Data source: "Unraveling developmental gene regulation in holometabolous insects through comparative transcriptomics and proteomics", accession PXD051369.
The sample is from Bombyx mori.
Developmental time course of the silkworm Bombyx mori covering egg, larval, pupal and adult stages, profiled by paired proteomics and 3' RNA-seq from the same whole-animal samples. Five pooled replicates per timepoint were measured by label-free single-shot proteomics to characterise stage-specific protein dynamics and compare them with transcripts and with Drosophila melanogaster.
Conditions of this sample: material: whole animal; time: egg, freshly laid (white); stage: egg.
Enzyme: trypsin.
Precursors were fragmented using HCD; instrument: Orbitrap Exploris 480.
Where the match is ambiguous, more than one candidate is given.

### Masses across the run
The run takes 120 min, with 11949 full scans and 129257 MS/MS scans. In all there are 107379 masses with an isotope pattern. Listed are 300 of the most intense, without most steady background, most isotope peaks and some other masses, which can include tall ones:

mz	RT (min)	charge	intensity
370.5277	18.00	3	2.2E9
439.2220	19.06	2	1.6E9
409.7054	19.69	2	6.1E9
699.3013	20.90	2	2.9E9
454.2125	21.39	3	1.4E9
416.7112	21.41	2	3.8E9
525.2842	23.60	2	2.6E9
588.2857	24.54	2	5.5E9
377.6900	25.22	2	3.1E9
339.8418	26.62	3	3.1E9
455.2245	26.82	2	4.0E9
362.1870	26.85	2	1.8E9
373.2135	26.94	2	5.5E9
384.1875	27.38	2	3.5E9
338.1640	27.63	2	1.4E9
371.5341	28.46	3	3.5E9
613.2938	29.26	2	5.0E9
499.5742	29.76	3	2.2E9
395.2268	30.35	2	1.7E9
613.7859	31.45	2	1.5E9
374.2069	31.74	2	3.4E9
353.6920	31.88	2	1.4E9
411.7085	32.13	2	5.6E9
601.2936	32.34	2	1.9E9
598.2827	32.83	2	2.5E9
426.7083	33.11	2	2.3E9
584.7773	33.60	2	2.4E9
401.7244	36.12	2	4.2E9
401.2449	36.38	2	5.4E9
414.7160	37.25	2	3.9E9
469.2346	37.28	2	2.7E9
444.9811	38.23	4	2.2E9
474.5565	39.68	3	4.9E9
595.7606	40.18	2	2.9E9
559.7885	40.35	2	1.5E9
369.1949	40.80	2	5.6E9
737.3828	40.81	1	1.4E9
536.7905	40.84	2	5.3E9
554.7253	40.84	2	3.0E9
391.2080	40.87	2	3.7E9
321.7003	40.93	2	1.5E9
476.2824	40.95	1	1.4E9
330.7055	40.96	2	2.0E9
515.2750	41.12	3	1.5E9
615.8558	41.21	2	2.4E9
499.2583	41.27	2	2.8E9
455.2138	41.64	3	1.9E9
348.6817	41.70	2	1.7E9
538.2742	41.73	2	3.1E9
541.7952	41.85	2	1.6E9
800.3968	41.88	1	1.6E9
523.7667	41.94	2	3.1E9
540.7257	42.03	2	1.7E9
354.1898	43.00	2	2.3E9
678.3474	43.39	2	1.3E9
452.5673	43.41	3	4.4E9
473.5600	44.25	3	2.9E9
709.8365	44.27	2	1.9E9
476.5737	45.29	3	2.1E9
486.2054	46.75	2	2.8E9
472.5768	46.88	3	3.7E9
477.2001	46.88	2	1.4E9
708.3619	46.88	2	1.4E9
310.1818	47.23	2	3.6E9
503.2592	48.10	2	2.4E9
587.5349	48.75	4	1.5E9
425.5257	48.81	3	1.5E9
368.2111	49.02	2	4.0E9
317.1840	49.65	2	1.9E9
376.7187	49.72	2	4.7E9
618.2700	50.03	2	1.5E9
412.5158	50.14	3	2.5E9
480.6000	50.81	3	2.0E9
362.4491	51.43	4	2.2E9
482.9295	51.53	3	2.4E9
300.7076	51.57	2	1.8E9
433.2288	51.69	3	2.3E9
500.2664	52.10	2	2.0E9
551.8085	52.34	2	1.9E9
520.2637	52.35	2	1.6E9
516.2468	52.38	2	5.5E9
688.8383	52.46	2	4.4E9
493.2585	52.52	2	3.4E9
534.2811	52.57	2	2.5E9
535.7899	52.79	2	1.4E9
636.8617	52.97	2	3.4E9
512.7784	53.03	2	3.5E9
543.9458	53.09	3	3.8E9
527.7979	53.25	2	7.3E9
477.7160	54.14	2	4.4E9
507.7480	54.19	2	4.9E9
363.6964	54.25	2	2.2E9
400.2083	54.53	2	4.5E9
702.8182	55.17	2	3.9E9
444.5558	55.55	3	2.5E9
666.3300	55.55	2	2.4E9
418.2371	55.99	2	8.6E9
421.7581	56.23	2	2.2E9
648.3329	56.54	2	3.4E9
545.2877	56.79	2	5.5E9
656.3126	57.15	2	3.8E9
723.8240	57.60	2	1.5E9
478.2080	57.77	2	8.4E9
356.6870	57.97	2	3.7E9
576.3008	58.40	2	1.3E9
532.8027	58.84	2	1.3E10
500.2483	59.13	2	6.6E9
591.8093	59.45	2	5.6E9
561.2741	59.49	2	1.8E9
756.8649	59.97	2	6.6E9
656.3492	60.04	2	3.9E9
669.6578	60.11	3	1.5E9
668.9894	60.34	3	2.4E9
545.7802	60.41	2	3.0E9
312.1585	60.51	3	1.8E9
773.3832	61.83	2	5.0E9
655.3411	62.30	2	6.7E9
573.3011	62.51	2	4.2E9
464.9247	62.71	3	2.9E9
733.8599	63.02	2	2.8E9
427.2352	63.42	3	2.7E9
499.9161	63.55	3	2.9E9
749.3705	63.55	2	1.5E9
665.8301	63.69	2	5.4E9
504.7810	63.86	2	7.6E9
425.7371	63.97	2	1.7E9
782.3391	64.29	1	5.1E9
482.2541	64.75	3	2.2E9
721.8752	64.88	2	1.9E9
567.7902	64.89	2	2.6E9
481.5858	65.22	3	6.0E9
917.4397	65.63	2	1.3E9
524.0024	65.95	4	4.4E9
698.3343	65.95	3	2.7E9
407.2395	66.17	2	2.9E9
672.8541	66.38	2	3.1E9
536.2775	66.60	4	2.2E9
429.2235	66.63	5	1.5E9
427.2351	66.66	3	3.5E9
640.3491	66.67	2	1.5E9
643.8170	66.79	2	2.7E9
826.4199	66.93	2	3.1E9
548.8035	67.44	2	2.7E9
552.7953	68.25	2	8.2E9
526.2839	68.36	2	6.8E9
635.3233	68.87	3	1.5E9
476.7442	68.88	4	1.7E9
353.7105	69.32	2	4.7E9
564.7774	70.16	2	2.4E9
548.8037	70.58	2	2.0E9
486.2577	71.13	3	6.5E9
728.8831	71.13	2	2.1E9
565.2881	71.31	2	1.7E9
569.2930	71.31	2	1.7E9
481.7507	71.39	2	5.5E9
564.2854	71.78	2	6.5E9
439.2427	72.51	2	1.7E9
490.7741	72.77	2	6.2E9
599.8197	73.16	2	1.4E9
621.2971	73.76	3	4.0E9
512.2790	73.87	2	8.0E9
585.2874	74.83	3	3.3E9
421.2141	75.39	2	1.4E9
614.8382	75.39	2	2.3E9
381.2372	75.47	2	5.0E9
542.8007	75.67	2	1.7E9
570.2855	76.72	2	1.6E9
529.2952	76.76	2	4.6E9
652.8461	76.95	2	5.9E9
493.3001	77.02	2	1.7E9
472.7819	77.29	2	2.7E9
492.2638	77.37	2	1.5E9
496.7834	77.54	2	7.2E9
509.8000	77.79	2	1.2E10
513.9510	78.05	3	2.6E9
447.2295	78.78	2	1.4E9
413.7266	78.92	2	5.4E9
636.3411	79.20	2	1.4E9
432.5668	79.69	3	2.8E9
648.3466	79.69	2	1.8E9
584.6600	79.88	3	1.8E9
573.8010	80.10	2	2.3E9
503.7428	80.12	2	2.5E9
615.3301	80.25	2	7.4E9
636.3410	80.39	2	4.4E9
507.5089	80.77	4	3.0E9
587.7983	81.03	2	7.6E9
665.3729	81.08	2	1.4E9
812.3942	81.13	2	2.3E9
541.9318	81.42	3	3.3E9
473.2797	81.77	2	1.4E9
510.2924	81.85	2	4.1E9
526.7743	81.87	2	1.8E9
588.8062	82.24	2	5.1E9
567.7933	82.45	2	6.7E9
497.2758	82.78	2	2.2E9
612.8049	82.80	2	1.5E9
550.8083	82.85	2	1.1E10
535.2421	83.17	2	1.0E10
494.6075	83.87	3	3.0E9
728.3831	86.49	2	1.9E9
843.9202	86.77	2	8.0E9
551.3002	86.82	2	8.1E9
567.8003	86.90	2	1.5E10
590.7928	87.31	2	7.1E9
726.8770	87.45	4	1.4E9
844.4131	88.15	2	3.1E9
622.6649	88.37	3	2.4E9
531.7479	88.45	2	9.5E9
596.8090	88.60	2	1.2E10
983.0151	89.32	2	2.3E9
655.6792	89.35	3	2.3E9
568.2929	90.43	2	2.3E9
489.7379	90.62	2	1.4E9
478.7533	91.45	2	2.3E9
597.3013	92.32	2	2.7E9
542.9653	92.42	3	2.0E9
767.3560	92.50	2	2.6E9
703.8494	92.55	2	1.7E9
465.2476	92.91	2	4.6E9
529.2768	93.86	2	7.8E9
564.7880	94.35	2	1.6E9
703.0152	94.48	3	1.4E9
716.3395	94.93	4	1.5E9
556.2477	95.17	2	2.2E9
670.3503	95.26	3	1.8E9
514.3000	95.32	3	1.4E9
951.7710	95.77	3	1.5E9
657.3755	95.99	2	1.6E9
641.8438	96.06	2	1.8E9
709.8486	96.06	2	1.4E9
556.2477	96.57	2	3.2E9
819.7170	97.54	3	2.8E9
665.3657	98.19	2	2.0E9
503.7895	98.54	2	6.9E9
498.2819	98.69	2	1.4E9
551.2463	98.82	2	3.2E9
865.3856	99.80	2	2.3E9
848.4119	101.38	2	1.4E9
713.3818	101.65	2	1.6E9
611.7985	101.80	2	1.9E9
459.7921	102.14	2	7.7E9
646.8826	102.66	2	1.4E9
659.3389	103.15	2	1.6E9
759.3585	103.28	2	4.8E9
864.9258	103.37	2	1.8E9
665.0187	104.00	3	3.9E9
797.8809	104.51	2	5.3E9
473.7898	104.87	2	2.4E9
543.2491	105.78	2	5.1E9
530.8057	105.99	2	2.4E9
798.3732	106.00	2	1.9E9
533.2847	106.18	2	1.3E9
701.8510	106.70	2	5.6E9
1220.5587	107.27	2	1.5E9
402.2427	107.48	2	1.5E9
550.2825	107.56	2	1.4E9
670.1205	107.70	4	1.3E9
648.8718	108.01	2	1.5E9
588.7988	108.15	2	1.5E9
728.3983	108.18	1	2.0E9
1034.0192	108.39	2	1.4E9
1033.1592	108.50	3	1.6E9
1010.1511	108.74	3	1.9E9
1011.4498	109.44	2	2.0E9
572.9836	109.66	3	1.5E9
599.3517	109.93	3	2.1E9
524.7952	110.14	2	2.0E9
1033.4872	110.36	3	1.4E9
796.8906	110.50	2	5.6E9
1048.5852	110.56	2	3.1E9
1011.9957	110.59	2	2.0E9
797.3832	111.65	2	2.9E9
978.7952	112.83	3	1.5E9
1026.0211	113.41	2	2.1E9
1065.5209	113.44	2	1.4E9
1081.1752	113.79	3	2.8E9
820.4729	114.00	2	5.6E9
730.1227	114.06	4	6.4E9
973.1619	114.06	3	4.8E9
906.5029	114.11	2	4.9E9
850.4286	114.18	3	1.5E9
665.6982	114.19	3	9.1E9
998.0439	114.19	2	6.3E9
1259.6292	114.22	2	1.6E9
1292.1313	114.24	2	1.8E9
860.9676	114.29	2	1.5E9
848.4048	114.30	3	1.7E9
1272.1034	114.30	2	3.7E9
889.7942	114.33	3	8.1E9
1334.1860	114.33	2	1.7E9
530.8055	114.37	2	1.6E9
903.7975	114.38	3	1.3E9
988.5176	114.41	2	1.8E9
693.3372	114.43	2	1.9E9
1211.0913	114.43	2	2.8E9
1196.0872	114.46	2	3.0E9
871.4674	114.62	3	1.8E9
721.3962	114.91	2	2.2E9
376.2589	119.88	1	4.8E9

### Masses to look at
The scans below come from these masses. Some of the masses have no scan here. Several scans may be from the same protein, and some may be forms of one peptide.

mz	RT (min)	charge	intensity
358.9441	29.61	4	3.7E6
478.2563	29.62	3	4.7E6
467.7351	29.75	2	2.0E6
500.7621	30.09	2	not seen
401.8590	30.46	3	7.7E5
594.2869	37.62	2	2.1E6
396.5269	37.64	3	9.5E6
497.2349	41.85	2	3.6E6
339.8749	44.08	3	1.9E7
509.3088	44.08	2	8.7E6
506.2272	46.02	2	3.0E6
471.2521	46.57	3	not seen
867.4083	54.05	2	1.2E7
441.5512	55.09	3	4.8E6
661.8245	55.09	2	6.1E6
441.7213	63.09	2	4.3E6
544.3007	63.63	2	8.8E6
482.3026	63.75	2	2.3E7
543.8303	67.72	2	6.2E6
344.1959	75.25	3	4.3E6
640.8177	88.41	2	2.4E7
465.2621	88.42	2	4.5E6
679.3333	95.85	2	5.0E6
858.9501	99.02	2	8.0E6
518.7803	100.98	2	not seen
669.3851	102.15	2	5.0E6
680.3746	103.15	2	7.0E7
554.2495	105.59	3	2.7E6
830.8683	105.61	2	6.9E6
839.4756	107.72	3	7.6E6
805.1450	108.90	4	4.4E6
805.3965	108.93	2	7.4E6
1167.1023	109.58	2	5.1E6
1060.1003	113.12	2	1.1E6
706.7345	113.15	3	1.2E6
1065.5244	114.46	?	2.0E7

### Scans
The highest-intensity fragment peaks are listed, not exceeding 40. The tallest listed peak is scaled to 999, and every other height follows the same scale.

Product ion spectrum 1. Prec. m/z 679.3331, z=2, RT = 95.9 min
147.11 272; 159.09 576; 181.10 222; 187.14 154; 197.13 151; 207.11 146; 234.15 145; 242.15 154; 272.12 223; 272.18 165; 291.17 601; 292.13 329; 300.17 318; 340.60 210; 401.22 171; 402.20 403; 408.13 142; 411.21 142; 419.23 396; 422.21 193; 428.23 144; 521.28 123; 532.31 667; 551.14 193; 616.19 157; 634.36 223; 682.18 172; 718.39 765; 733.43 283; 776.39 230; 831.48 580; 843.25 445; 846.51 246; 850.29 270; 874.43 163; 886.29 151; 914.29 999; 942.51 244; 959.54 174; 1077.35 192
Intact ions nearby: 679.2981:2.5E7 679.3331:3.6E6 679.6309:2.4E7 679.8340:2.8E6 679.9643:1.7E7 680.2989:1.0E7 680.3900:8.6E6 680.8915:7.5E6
Peptide: (-17.03)-QILDEGGPEAFAK - 60%; other - 40%
From: Pyruvate carboxylase (A0A8R1WHX8), if the peptide is right
Peak labels:
147.11,y1
197.13,a2
207.11,b2-H2O
419.23,y4-NH3
776.39,y8

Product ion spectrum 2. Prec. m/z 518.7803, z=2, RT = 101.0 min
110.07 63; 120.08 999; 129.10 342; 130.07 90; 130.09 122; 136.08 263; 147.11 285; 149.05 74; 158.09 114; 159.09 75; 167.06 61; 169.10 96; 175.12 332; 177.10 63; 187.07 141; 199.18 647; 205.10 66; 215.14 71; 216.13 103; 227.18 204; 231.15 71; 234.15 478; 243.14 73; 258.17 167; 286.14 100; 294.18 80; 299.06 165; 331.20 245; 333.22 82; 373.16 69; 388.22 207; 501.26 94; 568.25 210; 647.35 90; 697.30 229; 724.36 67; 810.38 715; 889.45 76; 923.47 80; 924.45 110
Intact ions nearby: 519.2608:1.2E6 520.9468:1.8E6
Peptide: LILEMFDR - 99%
From: Lethal giant larvae homologue 2 domain-containing protein (A0A8R2R4Y7)
Peak labels:
120.08,imm. F
158.09,y1-NH3
175.12,y1
199.18,a2
215.14,LE-CO internal
227.18,b2
243.14,LE internal
568.25,y4
697.30,y5
810.38,y6
923.47,y7

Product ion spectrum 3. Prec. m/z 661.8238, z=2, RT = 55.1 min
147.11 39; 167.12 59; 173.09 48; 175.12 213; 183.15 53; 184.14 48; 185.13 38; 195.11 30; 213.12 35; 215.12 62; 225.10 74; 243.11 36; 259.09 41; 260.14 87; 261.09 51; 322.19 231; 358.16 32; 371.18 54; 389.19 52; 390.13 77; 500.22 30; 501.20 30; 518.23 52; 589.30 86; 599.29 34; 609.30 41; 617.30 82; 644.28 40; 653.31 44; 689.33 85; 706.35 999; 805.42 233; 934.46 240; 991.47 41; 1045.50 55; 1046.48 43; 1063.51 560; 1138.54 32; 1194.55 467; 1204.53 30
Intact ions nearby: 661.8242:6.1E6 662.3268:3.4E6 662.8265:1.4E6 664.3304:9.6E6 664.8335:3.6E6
Peptide: KMEEVPSAFER - 98%
From: Pyruvate carboxylase (A0A8R1WHX8)
Peak labels:
175.12,y1
243.11,b2-NH3
260.14,b2
261.09,ME internal
358.16,EEV internal
371.18,b3-H2O
389.19,b3
390.13,MEE internal
500.22,b4-H2O
501.20,b4-NH3
518.23,b4
589.30,a5
599.29,b5-H2O
609.30,y5
617.30,b5
653.31,precursor-NH3^2
689.33,y6-NH3
706.35,y6
805.42,y7
934.46,y8
1045.50,y9-H2O
1046.48,y9-NH3
1063.51,y9
1194.55,y10

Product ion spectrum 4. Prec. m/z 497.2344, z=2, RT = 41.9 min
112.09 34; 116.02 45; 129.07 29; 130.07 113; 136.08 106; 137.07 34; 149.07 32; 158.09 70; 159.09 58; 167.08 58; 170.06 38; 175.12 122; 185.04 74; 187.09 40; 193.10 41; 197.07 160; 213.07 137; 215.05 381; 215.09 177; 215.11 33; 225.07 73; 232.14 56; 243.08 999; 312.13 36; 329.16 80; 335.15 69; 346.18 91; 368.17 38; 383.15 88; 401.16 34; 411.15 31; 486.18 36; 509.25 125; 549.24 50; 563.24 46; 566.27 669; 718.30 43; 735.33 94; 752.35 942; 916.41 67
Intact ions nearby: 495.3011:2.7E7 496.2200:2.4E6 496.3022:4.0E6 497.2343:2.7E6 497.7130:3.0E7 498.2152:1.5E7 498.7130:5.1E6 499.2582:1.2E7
Peptide: YGPLADSDR - 90%
From: NADH dehydrogenase [ubiquinone] flavoprotein 1, mitochondrial (A0A8R2DNF3)
Peak labels:
112.09,imm. R-NH3
136.08,imm. Y
158.09,y1-NH3
175.12,y1
193.10,a2
563.24,y5

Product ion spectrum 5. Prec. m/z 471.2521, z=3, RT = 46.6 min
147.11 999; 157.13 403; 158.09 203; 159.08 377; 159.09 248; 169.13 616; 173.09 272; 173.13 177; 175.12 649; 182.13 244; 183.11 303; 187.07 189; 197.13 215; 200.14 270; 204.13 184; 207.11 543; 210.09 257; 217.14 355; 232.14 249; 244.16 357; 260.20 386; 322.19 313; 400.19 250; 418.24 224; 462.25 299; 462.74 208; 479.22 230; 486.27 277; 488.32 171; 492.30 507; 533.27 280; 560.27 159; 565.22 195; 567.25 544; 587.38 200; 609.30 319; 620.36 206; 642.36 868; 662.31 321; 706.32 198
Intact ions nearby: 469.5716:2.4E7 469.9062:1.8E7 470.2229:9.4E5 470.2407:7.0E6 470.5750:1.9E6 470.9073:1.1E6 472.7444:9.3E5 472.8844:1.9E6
Peptide: QVLLTGHEDGSVR selected as M+1 - 99%
From: Lethal giant larvae homologue 2 domain-containing protein (A0A8R2R4Y7)
Peak labels:
158.09,y1-NH3
175.12,y1
200.14,a2
400.19,y7^2
418.24,y4
479.22,y9^2
533.27,y5
662.31,y6

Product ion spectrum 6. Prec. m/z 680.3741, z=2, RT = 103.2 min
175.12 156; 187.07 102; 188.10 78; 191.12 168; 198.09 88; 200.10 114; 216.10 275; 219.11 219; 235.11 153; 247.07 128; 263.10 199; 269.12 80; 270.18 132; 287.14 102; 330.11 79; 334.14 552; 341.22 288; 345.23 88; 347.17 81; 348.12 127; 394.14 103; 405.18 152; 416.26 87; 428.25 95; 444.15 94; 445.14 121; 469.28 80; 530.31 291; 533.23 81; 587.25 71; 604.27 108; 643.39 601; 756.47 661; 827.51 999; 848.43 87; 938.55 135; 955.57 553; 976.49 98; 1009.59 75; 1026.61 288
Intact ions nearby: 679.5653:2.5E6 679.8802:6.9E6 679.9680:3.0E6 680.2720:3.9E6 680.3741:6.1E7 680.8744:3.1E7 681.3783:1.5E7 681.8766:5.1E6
Peptide: ADFAQAIINAGLR - 99%
From: Pyruvate carboxylase (A0A8R1WHX8)
Peak labels:
175.12,y1
187.07,b2
191.12,FA-CO internal
200.10,AQ internal
219.11,FA internal
235.11,DF-CO internal
263.10,DF internal
334.14,b3
345.23,y3
347.17,FAQ internal
405.18,b4
416.26,y4
530.31,y5
533.23,b5
587.25,b6-NH3
604.27,b6
643.39,y6
756.47,y7
827.51,y8
938.55,y9-NH3
955.57,y9
1009.59,y10-NH3
1026.61,y10
Probable co-eluting peptide: VGLIQFC(+57.02)ISPPK/2 at m/z 679.88, with b3 270.18, y3 341.22, y4 428.25, y7 848.43, y8 976.49

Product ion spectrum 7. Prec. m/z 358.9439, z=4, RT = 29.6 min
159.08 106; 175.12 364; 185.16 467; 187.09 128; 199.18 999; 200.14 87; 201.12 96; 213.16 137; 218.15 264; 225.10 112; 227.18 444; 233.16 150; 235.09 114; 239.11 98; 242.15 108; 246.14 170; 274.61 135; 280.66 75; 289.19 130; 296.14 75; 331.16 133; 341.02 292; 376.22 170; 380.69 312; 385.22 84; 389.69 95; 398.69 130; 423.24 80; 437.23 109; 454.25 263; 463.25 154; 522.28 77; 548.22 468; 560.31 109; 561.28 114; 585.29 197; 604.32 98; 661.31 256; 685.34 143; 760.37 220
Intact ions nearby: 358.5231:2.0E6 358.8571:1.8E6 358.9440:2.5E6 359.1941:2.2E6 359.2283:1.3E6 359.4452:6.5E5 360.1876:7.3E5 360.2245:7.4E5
Peptide: VISHAHDLPSSAAK - 99%
From: Pyruvate carboxylase (A0A8R1WHX8)
Peak labels:
185.16,a2
200.14,y2-H2O
201.12,y2-NH3
213.16,b2
218.15,y2
280.66,y6^2
289.19,y3
296.14,SHA internal
376.22,y4
380.69,b7^2
463.25,y5
560.31,y6
760.37,b7

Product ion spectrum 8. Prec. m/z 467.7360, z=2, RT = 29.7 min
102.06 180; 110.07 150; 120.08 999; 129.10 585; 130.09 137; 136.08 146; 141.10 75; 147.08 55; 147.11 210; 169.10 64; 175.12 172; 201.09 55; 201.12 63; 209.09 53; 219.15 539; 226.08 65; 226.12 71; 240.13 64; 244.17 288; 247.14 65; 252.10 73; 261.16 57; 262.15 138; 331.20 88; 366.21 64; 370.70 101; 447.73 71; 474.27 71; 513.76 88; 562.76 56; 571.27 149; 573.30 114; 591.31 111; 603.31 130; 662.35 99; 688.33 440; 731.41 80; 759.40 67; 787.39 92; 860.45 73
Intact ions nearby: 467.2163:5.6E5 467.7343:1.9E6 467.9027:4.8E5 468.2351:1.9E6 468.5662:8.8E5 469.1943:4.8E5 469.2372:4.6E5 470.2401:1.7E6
Peptide: FVDGNASPK - 99%
From: NADH dehydrogenase [ubiquinone] flavoprotein 1, mitochondrial (A0A8R2DNF3)
Peak labels:
120.08,imm. F
129.10,y1-H2O
130.09,y1-NH3
147.11,y1
219.15,a2
244.17,y2
247.14,b2
331.20,y3
573.30,y6
688.33,y7
787.39,y8

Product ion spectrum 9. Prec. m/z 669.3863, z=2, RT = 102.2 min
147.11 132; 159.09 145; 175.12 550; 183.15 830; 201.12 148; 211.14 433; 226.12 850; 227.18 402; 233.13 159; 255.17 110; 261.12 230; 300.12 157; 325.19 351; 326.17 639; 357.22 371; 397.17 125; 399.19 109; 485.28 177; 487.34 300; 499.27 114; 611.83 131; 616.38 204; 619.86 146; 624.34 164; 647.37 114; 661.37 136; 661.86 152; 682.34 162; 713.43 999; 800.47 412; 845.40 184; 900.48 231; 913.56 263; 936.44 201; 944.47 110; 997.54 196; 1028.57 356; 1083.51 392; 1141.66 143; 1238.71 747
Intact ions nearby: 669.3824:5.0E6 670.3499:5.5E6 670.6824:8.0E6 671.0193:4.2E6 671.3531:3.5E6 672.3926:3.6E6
Peptide: VPLDLSPEAIKR - 90%
From: Pyruvate carboxylase (A0A8R1WHX8)
Peak labels:
175.12,y1
326.17,PLD internal
357.22,y6^2
487.34,y4
616.38,y5
619.86,y11^2
713.43,y6
800.47,y7
913.56,y8
1028.57,y9
1141.66,y10
1238.71,y11

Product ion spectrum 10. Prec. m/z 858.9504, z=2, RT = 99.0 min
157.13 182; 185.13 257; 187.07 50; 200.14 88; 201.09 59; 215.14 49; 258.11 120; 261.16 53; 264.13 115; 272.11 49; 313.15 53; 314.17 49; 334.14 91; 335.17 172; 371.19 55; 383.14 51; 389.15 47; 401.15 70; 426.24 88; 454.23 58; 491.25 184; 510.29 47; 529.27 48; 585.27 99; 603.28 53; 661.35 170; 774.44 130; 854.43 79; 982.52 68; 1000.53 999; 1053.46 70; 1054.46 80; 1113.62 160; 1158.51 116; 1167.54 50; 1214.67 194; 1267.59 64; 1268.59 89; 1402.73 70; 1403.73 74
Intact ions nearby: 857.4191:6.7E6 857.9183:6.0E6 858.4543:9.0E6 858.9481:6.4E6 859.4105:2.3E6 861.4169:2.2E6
Peptide: IAEGMTLPELGLTQDK selected as M+1 - 99%
From: Pyruvate carboxylase (A0A8R1WHX8)
Peak labels:
157.13,a2
185.13,b2
187.07,EG internal
201.09,AE internal
215.14,TL internal
258.11,AEG internal
314.17,b3
371.19,b4
389.15,AEGM internal
491.25,y4
510.29,PELGL internal
585.27,b6-H2O
603.28,b6
661.35,y6
774.44,y7
982.52,y9-H2O
1000.53,y9
1113.62,y10
1214.67,y11
1402.73,y13
1403.73,y13 isotope

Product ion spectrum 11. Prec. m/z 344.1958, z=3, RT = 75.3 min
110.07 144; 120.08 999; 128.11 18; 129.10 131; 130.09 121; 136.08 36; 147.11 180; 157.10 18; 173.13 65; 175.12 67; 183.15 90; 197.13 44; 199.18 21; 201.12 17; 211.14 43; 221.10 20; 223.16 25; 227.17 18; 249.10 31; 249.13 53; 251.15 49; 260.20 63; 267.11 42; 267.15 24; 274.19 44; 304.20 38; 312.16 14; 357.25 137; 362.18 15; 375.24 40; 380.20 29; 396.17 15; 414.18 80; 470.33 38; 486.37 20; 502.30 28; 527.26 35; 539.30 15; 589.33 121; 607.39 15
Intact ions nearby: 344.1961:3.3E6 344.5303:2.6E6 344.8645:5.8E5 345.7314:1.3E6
Peptide: FFEHLPLK - 99%
From: tRNA(His) guanylyltransferase (692885, Q2F5Z4)
Peak labels:
110.07,imm. H
120.08,imm. F
129.10,y1-H2O
130.09,y1-NH3
147.11,y1
183.15,LP-CO internal
211.14,LP internal
223.16,HL-CO internal
249.10,EH-H2O internal
251.15,HL internal
260.20,y2
267.11,EH internal
267.15,a2
304.20,y5^2
357.25,y3
362.18,EHL-H2O internal
380.20,EHL internal
396.17,FEH-H2O internal
414.18,FEH internal
470.33,y4
527.26,FEHL internal
607.39,y5

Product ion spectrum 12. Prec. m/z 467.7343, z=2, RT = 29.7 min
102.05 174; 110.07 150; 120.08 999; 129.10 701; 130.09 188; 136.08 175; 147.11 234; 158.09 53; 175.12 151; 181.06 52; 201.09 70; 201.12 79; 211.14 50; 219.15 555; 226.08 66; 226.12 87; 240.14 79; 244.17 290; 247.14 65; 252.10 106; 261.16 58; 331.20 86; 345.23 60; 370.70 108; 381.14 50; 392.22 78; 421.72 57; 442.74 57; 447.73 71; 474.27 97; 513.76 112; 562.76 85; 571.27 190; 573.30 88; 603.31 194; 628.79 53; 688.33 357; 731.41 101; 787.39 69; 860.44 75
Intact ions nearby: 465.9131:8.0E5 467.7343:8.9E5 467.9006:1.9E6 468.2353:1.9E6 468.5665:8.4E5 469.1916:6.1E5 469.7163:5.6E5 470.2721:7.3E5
Same precursor as scan 8 and at about the same time. Recurring here: scan 8's b2, y1, y2, y3, y6, y7 and y8.
Peptide: FVDGNASPK - 99%
From: NADH dehydrogenase [ubiquinone] flavoprotein 1, mitochondrial (A0A8R2DNF3)
Peak labels:
120.08,imm. F
129.10,y1-H2O
130.09,y1-NH3
147.11,y1
219.15,a2
244.17,y2
247.14,b2
331.20,y3
573.30,y6
688.33,y7
787.39,y8

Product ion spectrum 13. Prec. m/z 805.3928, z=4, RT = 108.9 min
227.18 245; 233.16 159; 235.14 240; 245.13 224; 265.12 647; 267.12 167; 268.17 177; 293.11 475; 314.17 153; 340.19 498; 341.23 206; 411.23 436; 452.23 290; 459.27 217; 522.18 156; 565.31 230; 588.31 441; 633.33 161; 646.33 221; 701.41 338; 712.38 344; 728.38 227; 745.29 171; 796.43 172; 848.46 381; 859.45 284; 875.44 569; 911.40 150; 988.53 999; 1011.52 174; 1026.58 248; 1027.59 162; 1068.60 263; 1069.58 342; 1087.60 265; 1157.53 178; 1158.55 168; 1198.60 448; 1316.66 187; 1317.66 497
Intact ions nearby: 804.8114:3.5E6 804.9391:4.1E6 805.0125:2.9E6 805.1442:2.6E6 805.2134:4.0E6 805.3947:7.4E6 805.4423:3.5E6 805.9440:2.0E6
Peptide: HVGYENAGTVEFLLDDKGN(+0.98)FYFIEVNAR - 40%; HVGYENAGTVEFLLDDKGNFYFIEVNAR selected as M+1 - 15%; other - 45%
From: Pyruvate carboxylase (A0A8R1WHX8), if the peptide is right
Peak labels (best match):
459.27,y4
588.31,y5
701.41,y6
848.46,y7
911.40,b9-H2O
1011.52,y8
1157.53,b11

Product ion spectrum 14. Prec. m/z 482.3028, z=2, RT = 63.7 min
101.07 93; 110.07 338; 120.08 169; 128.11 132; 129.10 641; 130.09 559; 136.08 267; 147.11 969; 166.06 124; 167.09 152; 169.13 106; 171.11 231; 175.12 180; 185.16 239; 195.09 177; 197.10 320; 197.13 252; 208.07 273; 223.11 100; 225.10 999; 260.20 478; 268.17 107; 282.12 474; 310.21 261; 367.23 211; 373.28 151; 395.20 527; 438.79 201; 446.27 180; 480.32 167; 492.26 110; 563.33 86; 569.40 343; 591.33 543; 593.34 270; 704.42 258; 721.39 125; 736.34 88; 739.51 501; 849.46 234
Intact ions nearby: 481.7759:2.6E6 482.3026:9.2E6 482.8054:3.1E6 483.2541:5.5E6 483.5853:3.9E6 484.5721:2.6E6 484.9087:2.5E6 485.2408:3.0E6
Peptide: SHGLPVILK - 99%
From: Pyruvate carboxylase (A0A8R1WHX8)
Peak labels:
110.07,imm. H
129.10,y1-H2O
130.09,y1-NH3
147.11,y1
167.09,HG-CO internal
169.13,PV-CO internal
171.11,GL internal
195.09,HG internal
197.10,a2
197.13,PV internal
225.10,b2
260.20,y2
268.17,GLP internal
282.12,b3
310.21,LPV internal
367.23,GLPV internal
373.28,y3
395.20,b4
438.79,y8^2
492.26,b5
569.40,y5
704.42,b7
739.51,y7

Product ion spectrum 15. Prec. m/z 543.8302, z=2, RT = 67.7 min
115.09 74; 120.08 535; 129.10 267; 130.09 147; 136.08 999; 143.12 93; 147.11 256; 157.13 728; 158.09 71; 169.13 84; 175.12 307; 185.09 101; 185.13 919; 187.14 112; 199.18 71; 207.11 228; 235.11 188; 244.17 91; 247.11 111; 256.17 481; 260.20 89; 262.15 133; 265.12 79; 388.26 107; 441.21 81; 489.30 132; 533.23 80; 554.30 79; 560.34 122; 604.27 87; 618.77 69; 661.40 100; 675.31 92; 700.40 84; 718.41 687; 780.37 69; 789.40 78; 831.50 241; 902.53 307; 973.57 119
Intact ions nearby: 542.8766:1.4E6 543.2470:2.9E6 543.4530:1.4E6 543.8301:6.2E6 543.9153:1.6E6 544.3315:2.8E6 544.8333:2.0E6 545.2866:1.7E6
Peptide: LAALGTATGALK - 99%
From: Lethal giant larvae homologue 2 domain-containing protein (A0A8R2R4Y7)
Peak labels:
129.10,y1-H2O
130.09,y1-NH3
147.11,y1
157.13,a2
185.13,b2
256.17,b3
260.20,y2
388.26,y4
489.30,y5
560.34,y6
700.40,y8-H2O
718.41,y8
831.50,y9
902.53,y10
973.57,y11

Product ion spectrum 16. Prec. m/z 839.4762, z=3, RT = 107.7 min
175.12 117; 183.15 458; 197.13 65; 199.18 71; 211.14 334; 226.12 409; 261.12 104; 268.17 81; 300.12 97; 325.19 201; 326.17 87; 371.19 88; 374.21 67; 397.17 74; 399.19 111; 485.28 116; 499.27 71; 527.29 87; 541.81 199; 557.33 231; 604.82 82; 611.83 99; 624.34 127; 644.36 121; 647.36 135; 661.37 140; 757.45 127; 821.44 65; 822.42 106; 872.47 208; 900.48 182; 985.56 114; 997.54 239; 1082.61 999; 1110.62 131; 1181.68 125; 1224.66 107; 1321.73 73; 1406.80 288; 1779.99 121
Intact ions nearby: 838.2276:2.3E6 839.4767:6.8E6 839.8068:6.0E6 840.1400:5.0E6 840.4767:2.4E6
Peptide: IPPSDVKPYIPQVPLDLSPEAIK - 99%
From: Pyruvate carboxylase (A0A8R1WHX8)
Peak labels:
183.15,a2
197.13,VP internal
211.14,b2
226.12,PQ internal
261.12,PY internal
300.12,PSD internal
325.19,PQV internal
326.17,PLD internal
374.21,PYI internal
397.17,PPSD internal
399.19,PSDV internal
499.27,b9^2
527.29,PSDVK internal
541.81,y10^2
557.33,y5
624.34,PPSDVK internal
644.36,y6
757.45,y7
872.47,y8
985.56,y9
997.54,b9
1082.61,y10
1110.62,b10
1181.68,y11
1406.80,y13
1779.99,y16

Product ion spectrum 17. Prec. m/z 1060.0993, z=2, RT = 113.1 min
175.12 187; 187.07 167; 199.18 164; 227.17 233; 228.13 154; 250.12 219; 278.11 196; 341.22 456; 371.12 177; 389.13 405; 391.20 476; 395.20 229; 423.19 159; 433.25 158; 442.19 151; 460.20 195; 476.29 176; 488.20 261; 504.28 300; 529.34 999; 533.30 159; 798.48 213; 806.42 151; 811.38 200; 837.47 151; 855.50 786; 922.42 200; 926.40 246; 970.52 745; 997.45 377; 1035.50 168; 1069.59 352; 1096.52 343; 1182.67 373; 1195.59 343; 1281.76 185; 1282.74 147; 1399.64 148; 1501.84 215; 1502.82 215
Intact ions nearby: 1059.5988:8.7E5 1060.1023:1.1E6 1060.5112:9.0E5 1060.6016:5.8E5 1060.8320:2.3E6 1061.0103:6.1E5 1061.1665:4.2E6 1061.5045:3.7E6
Peptide: ILNYLGYVLVN(+0.98)GPATPLATK selected as M+1 - 60%; other - 40%
From: Pyruvate carboxylase (A0A8R1WHX8), if the peptide is right
Peak labels:
199.18,a2
227.17,b2
228.13,LN internal
250.12,NY-CO internal
278.11,NY internal
341.22,b3
391.20,LNY internal
433.25,LGYV internal
476.29,a4
504.28,b4
529.34,y5
798.48,y8
837.47,y9-H2O
855.50,y9
970.52,y10
1069.59,y11
1182.67,y12
1281.76,y13
1501.84,y15

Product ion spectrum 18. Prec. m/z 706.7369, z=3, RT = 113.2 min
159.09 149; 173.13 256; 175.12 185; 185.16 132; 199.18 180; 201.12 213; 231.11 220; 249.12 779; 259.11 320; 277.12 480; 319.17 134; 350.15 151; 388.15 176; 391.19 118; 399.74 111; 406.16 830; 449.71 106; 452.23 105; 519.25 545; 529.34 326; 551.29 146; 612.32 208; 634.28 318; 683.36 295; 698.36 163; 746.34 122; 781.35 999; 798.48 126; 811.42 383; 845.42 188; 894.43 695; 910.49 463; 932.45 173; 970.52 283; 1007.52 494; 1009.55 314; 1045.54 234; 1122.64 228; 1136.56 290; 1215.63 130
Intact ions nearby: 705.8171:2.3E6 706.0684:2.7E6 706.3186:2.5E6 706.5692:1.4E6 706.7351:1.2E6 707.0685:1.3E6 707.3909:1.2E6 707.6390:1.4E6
Peptide: ILNYLGYVLVN(+0.98)GPATPLATK - 30%; other - 70%
From: Pyruvate carboxylase (A0A8R1WHX8), if the peptide is right
Peak labels:
199.18,a2
399.74,y8^2
529.34,y5
798.48,y8
970.52,y10

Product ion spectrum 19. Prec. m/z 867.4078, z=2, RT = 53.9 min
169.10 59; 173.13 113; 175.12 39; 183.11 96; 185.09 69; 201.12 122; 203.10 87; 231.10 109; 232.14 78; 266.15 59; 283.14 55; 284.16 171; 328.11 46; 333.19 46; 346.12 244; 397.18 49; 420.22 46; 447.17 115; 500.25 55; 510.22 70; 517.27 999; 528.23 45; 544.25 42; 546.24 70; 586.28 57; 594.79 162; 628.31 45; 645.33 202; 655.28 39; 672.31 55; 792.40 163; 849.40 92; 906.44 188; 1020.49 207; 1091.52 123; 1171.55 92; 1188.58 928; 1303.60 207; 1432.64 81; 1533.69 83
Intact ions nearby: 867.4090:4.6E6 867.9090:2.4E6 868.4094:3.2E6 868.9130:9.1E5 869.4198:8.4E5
Peptide: VTTEDPANNFQPSTGR - 99%
From: Pyruvate carboxylase (A0A8R1WHX8)
Peak labels:
169.10,PA internal
173.13,a2
175.12,y1
183.11,b2-H2O
185.09,PS internal
201.12,b2
203.10,TT internal
231.10,TE internal
232.14,y2
283.14,PAN internal
284.16,b3-H2O
328.11,TED-H2O internal
333.19,y3
346.12,TED internal
397.18,PANN internal
420.22,y4
447.17,TTED internal
500.25,y5-NH3
517.27,y5
528.23,b5-H2O
544.25,PANNF internal
546.24,b5
586.28,y11-NH3^2
594.79,y11^2
628.31,y6-NH3
645.33,y6
672.31,PANNFQ internal
792.40,y7
906.44,y8
1020.49,y9
1091.52,y10
1171.55,y11-NH3
1188.58,y11
1303.60,y12
1432.64,y13
1533.69,y14

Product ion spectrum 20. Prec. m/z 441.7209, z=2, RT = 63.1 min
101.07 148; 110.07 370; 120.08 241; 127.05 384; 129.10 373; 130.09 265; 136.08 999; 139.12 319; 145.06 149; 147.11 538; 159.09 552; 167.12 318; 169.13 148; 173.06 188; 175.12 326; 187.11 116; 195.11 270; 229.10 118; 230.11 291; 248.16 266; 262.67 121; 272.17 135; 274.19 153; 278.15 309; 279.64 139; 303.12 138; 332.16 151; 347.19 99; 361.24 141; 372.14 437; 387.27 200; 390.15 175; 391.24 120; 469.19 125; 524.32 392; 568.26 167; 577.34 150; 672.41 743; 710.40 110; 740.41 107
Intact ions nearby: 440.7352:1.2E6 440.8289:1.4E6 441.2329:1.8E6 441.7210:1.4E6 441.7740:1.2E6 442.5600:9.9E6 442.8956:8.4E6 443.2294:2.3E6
Peptide: GDWYLTK - 65%; other - 35%
From: NADH dehydrogenase [ubiquinone] flavoprotein 1, mitochondrial (A0A8R2DNF3), if the peptide is right
Peak labels:
129.10,y1-H2O
130.09,y1-NH3
136.08,imm. Y
145.06,a2
147.11,y1
159.09,imm. W
173.06,b2
248.16,y2
347.19,y5-NH3^2
361.24,y3

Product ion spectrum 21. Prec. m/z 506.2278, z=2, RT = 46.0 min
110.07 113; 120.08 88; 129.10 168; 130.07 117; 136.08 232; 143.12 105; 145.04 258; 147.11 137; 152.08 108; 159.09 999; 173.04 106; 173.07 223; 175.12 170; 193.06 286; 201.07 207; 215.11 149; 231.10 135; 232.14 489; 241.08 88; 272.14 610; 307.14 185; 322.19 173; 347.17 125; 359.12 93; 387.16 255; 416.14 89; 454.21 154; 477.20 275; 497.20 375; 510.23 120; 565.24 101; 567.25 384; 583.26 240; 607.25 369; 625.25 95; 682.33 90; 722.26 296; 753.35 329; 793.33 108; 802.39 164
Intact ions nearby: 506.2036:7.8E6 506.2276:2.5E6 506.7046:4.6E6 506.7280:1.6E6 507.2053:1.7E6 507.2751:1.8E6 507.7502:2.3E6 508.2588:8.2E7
Peptide: EEAVEFC(+57.02)K - 99%
From: Pyruvate carboxylase (A0A8R1WHX8)
Peak labels:
120.08,imm. F
129.10,y1-H2O
147.11,y1
231.10,a2
241.08,b2-H2O
307.14,y2
454.21,y3
565.24,y4-H2O
583.26,y4
682.33,y5

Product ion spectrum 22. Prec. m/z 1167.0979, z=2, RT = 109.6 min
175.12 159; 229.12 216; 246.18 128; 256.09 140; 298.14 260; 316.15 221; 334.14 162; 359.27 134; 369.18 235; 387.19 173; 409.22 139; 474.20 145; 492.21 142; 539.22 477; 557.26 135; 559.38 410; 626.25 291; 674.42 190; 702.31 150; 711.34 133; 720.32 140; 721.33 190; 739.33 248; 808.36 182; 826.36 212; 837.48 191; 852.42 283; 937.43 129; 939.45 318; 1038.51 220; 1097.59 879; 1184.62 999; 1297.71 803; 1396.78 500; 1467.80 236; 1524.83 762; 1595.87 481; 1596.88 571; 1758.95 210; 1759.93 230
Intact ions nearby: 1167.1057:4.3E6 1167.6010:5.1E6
Peptide: LDSASTYAGAVISPYYDSLLVK - 99%
From: Pyruvate carboxylase (A0A8R1WHX8)
Peak labels:
229.12,b2
246.18,y2
298.14,b3-H2O
316.15,b3
359.27,y3
369.18,b4-H2O
387.19,b4
539.22,PYYD internal
557.26,b6-H2O
559.38,y5
626.25,PYYDS internal
720.32,b7-H2O
739.33,PYYDSL internal
837.48,y7
937.43,b10
1097.59,y9
1184.62,y10
1297.71,y11
1396.78,y12
1467.80,y13
1524.83,y14
1595.87,y15
1596.88,y15 isotope
1758.95,y16

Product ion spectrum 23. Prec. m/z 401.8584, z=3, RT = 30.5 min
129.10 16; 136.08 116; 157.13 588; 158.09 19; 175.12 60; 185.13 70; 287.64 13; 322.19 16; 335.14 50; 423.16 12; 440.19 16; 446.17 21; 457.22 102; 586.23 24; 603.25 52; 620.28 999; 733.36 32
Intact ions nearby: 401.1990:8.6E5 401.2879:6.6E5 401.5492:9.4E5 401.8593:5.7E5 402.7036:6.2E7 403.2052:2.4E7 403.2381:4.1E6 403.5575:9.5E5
Peptide: M(+15.99)VEC(+57.02)ATHLAR - 60%; other - 40%
From: Pyruvate carboxylase (A0A8R1WHX8), if the peptide is right
Peak labels:
158.09,y1-NH3
175.12,y1
423.16,b7^2

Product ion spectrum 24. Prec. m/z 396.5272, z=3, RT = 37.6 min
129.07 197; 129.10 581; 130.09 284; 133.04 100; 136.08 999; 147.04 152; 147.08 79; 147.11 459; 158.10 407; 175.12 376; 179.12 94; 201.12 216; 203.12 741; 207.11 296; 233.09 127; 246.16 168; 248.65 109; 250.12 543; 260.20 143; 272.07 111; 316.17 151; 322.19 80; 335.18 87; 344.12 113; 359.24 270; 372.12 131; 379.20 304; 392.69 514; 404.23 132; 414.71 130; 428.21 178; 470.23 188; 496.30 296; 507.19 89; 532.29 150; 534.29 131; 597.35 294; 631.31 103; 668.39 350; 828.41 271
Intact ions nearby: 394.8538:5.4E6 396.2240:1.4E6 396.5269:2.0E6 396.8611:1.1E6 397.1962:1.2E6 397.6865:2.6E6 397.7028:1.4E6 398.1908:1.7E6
Peptide: MVEC(+57.02)ATHLAR - 99%
From: Pyruvate carboxylase (A0A8R1WHX8)
Peak labels:
133.04,imm. C(cam)
175.12,y1
203.12,a2
246.16,y2
248.65,y4^2
322.19,HLA internal
359.24,y3
414.71,y7^2
470.23,y8-H2O^2
496.30,y4
597.35,y5
668.39,y6
828.41,y7

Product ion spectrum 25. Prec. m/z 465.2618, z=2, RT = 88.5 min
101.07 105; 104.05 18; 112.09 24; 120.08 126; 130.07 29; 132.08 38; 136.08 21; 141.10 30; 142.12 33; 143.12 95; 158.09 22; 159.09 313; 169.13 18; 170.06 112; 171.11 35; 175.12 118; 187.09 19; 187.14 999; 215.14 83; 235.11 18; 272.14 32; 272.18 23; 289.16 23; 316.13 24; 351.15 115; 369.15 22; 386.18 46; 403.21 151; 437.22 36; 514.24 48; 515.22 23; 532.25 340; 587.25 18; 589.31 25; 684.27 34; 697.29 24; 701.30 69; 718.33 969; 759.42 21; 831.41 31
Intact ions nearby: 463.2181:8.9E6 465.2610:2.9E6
Peptide: GLAVLWDR - 90%
From: Lethal giant larvae homologue 2 domain-containing protein (A0A8R2R4Y7)
Peak labels:
112.09,imm. R-NH3
143.12,a2
158.09,y1-NH3
159.09,imm. W
171.11,b2
175.12,y1
272.14,y2-H2O
589.31,y4
759.42,y6

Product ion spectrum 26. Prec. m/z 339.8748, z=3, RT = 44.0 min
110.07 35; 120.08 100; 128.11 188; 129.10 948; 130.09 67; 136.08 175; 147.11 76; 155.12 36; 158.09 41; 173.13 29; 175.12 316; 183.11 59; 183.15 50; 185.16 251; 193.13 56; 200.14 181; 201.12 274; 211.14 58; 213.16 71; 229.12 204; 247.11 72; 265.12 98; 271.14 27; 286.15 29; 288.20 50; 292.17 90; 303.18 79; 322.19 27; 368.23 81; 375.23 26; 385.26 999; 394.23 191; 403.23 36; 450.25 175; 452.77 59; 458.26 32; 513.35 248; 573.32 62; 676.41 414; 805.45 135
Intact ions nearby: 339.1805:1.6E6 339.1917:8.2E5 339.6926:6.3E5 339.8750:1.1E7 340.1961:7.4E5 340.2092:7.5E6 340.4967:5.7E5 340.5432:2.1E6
Peptide: IVEYKPIR - 99%
From: Pyruvate carboxylase (A0A8R1WHX8)
Peak labels:
136.08,imm. Y
158.09,y1-NH3
175.12,y1
183.15,PI-CO internal
185.16,a2
193.13,y3^2
201.12,VE-CO internal
211.14,PI internal
213.16,b2
229.12,VE internal
288.20,y2
292.17,YK internal
368.23,y3-NH3
385.26,y3
394.23,y6-H2O^2
403.23,y6^2
452.77,y7^2
513.35,y4
676.41,y5
805.45,y6

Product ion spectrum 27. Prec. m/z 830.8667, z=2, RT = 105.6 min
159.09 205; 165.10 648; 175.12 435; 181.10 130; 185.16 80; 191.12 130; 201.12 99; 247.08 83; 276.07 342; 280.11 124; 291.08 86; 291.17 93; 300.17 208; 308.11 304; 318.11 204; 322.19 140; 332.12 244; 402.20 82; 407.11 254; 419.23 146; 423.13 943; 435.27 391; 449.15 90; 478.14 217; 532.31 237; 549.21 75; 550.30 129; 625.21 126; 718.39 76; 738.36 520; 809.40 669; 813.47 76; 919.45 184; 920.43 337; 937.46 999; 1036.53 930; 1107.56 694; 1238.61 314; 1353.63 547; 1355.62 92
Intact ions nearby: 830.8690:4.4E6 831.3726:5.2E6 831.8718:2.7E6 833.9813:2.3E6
Peptide: FC(+57.02)DMAVQAGMDIFR - 99%
From: Pyruvate carboxylase (A0A8R1WHX8)
Peak labels:
175.12,y1
247.08,DM internal
276.07,C(+57.02)D internal
280.11,a2
308.11,b2
318.11,DMA internal
322.19,y2
407.11,C(+57.02)DM internal
423.13,b3
435.27,y3
478.14,C(+57.02)DMA internal
550.30,y4
625.21,b5
738.36,y6
809.40,y7
919.45,y8-H2O
920.43,y8-NH3
937.46,y8
1036.53,y9
1107.56,y10
1238.61,y11
1353.63,y12

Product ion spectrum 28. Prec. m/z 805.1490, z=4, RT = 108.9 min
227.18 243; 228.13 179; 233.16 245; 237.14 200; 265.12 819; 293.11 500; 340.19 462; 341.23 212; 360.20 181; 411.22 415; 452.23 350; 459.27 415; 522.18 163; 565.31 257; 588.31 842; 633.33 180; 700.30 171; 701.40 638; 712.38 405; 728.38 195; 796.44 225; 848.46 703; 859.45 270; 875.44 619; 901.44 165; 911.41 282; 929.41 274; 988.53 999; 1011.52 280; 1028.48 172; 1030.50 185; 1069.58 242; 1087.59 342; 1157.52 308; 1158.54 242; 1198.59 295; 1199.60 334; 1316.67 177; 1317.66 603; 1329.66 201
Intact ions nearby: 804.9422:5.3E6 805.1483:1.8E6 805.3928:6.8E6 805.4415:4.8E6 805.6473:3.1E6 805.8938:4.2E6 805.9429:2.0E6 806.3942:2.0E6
Peptide: HVGYENAGTVEFLLDDKGNFYFIEVNAR - 99%
From: Pyruvate carboxylase (A0A8R1WHX8)
Peak labels:
237.14,b2
360.20,y3
459.27,y4
588.31,y5
700.30,b6
701.40,y6
848.46,y7
911.41,b9-H2O
929.41,b9
1011.52,y8
1028.48,b10
1030.50,b19^2
1157.52,b11
1316.67,y23^2
1329.66,y11

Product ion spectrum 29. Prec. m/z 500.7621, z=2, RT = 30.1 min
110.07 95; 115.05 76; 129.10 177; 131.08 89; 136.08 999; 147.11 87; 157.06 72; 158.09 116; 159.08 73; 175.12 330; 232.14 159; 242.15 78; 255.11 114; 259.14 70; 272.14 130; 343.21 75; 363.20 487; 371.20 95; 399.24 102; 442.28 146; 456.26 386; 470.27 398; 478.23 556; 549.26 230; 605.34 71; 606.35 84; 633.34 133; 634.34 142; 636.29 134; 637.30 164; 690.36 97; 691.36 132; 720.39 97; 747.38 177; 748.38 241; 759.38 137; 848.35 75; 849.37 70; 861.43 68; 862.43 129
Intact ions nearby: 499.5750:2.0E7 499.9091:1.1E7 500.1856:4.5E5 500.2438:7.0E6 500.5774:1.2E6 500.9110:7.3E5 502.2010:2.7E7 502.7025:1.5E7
Peptide: AGINAEAQAR - 25%; other - 75%
From: Calponin-homology (CH) domain-containing protein (101735683, A0A8R2AJV9), if the peptide is right
Peak labels:
158.09,y1-NH3
175.12,y1
242.15,b3
759.38,y7
Probable co-eluting peptide: DRVVYGGNSADSTR/3 at m/z 499.57, with b2 272.14, y3 363.20, b3 371.20, b4 470.27, y4 478.23, y5 549.26, b5 633.34, y6 636.29, b6 690.36, b7 747.38, b8 861.43

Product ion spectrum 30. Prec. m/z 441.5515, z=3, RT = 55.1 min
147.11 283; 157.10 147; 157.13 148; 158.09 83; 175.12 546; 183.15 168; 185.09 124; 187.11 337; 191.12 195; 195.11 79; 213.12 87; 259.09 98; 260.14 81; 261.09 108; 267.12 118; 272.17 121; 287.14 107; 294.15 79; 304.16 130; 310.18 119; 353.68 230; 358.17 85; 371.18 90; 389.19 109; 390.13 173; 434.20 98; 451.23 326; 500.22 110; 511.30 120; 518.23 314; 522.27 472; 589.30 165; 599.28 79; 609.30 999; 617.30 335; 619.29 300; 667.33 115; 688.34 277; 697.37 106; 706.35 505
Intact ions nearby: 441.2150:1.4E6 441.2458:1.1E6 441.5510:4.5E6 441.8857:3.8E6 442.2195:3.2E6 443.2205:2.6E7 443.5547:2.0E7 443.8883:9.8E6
Same neutral mass as scan 3, in a different charge state and at about the same time. Shared peaks include that scan's b2, b3, b4, b5, y1, y5 and y6.
Peptide: KMEEVPSAFER - 99%
From: Pyruvate carboxylase (A0A8R1WHX8)
Peak labels:
157.10,PS-CO internal
158.09,y1-NH3
175.12,y1
185.09,PS internal
259.09,EE internal
260.14,b2
261.09,ME internal
287.14,y2-NH3
304.16,y2
353.68,y6^2
371.18,b3-H2O
389.19,b3
390.13,MEE internal
434.20,y3-NH3
451.23,y3
500.22,b4-H2O
518.23,b4
522.27,y4
589.30,a5
599.28,b5-H2O
609.30,y5
617.30,b5
688.34,y6-H2O
706.35,y6

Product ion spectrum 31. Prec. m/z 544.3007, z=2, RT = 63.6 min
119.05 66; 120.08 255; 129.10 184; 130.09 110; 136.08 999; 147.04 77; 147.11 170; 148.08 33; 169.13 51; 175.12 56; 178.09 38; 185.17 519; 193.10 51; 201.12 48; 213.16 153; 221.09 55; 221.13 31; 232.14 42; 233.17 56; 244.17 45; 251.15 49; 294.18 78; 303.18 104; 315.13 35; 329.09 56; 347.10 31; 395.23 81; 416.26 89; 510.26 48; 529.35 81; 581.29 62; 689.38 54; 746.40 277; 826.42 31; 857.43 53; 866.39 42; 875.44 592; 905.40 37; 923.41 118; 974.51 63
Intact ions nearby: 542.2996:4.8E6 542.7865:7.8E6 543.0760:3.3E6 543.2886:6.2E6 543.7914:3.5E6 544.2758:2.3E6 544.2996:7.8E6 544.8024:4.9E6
Peptide: LVEGC(+57.02)LIAGR - 99%
From: NADH dehydrogenase [ubiquinone] flavoprotein 1, mitochondrial (A0A8R2DNF3)
Peak labels:
175.12,y1
185.17,a2
213.16,b2
232.14,y2
303.18,y3
329.09,EGC(+57.02)-H2O internal
347.10,EGC(+57.02) internal
416.26,y4
529.35,y5
689.38,y6
746.40,y7
857.43,y8-H2O
875.44,y8
974.51,y9

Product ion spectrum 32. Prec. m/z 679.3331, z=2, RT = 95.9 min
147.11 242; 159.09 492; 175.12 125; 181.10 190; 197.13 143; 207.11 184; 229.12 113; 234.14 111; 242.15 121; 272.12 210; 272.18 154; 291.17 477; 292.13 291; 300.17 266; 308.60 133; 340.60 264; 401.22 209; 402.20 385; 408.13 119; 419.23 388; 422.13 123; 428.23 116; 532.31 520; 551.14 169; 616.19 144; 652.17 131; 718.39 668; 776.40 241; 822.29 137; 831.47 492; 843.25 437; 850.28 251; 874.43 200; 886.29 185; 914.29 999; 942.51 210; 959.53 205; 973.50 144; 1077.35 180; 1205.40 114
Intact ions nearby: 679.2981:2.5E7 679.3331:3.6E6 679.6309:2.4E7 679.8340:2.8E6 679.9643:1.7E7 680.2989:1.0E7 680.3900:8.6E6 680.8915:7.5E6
Peptide: (-17.03)-QILDEGGPEAFAK - 60%; other - 40%
From: Pyruvate carboxylase (A0A8R1WHX8), if the peptide is right
Peak labels:
147.11,y1
197.13,a2
207.11,b2-H2O
419.23,y4-NH3
776.40,y8

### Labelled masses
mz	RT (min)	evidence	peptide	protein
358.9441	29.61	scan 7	VISHAHDLPSSAAK	Pyruvate carboxylase (A0A8R1WHX8)
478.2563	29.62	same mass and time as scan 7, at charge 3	VISHAHDLPSSAAK	Pyruvate carboxylase (A0A8R1WHX8)
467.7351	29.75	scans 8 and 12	FVDGNASPK	NADH dehydrogenase [ubiquinone] flavoprotein 1, mitochondrial (A0A8R2DNF3)
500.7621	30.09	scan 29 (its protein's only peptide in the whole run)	AGINAEAQAR (only a guess)	Calponin-homology (CH) domain-containing protein (A0A8R2AJV9), if the peptide is right (rests on one peptide)
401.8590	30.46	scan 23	M(+15.99)VEC(+57.02)ATHLAR (uncertain)	Pyruvate carboxylase (A0A8R1WHX8), if the peptide is right
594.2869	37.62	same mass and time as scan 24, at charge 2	MVEC(+57.02)ATHLAR	Pyruvate carboxylase (A0A8R1WHX8)
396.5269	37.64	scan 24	MVEC(+57.02)ATHLAR	Pyruvate carboxylase (A0A8R1WHX8)
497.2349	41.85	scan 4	YGPLADSDR	NADH dehydrogenase [ubiquinone] flavoprotein 1, mitochondrial (A0A8R2DNF3)
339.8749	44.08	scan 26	IVEYKPIR	Pyruvate carboxylase (A0A8R1WHX8)
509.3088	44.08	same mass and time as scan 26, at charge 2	IVEYKPIR	Pyruvate carboxylase (A0A8R1WHX8)
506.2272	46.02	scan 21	EEAVEFC(+57.02)K	Pyruvate carboxylase (A0A8R1WHX8)
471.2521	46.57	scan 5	QVLLTGHEDGSVR selected as M+1	Lethal giant larvae homologue 2 domain-containing protein (A0A8R2R4Y7)
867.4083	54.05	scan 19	VTTEDPANNFQPSTGR	Pyruvate carboxylase (A0A8R1WHX8)
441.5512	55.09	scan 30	KMEEVPSAFER	Pyruvate carboxylase (A0A8R1WHX8)
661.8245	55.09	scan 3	KMEEVPSAFER	Pyruvate carboxylase (A0A8R1WHX8)
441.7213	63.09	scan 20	GDWYLTK (uncertain)	NADH dehydrogenase [ubiquinone] flavoprotein 1, mitochondrial (A0A8R2DNF3), if the peptide is right
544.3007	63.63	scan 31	LVEGC(+57.02)LIAGR	NADH dehydrogenase [ubiquinone] flavoprotein 1, mitochondrial (A0A8R2DNF3)
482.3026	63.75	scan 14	SHGLPVILK	Pyruvate carboxylase (A0A8R1WHX8)
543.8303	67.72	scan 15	LAALGTATGALK	Lethal giant larvae homologue 2 domain-containing protein (A0A8R2R4Y7)
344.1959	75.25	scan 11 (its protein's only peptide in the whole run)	FFEHLPLK	tRNA(His) guanylyltransferase (Q2F5Z4) (rests on one peptide)
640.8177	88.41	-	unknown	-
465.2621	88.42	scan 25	GLAVLWDR	Lethal giant larvae homologue 2 domain-containing protein (A0A8R2R4Y7)
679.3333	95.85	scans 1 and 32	(-17.03)-QILDEGGPEAFAK (uncertain)	Pyruvate carboxylase (A0A8R1WHX8), if the peptide is right
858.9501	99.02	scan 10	IAEGMTLPELGLTQDK selected as M+1	Pyruvate carboxylase (A0A8R1WHX8)
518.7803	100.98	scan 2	LILEMFDR	Lethal giant larvae homologue 2 domain-containing protein (A0A8R2R4Y7)
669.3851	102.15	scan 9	VPLDLSPEAIKR	Pyruvate carboxylase (A0A8R1WHX8)
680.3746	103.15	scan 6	ADFAQAIINAGLR	Pyruvate carboxylase (A0A8R1WHX8)
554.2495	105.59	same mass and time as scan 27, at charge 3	FC(+57.02)DMAVQAGMDIFR	Pyruvate carboxylase (A0A8R1WHX8)
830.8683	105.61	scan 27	FC(+57.02)DMAVQAGMDIFR	Pyruvate carboxylase (A0A8R1WHX8)
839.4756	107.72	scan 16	IPPSDVKPYIPQVPLDLSPEAIK	Pyruvate carboxylase (A0A8R1WHX8)
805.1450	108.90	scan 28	HVGYENAGTVEFLLDDKGNFYFIEVNAR	Pyruvate carboxylase (A0A8R1WHX8)
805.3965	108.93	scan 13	HVGYENAGTVEFLLDDKGN(+0.98)FYFIEVNAR (only a guess)	Pyruvate carboxylase (A0A8R1WHX8), if the peptide is right
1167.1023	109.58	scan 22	LDSASTYAGAVISPYYDSLLVK	Pyruvate carboxylase (A0A8R1WHX8)
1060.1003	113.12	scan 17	ILNYLGYVLVN(+0.98)GPATPLATK selected as M+1 (uncertain)	Pyruvate carboxylase (A0A8R1WHX8), if the peptide is right
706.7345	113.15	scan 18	ILNYLGYVLVN(+0.98)GPATPLATK (only a guess)	Pyruvate carboxylase (A0A8R1WHX8), if the peptide is right
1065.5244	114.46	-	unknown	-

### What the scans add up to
- Scans 2, 5, 15 and 25: 4 peptides of Lethal giant larvae homologue 2 domain-containing protein (A0A8R2R4Y7). These scans cover residues 83-94, 236-243, 480-492 and 1111-1118 of its 1134 residues.
- Scans 3, 6, 7, 9, 10, 14, 16, 19, 21, 22, 24, 26, 27, 28 and 30: 14 peptides of Pyruvate carboxylase (A0A8R1WHX8). These scans cover residues 34-41, 128-140, 181-197, 212-222, 294-331, 354-369, 381-396, 410-445, 523-546 and 683-696 of its 1199 residues. Scans 1, 13, 17, 18, 23 and 32 may belong here too.
- Scans 4, 8, 12 and 31: 3 peptides of NADH dehydrogenase [ubiquinone] flavoprotein 1, mitochondrial (A0A8R2DNF3). These scans cover residues 44-52, 150-159 and 411-419 of its 478 residues. Scan 20 may belong here too.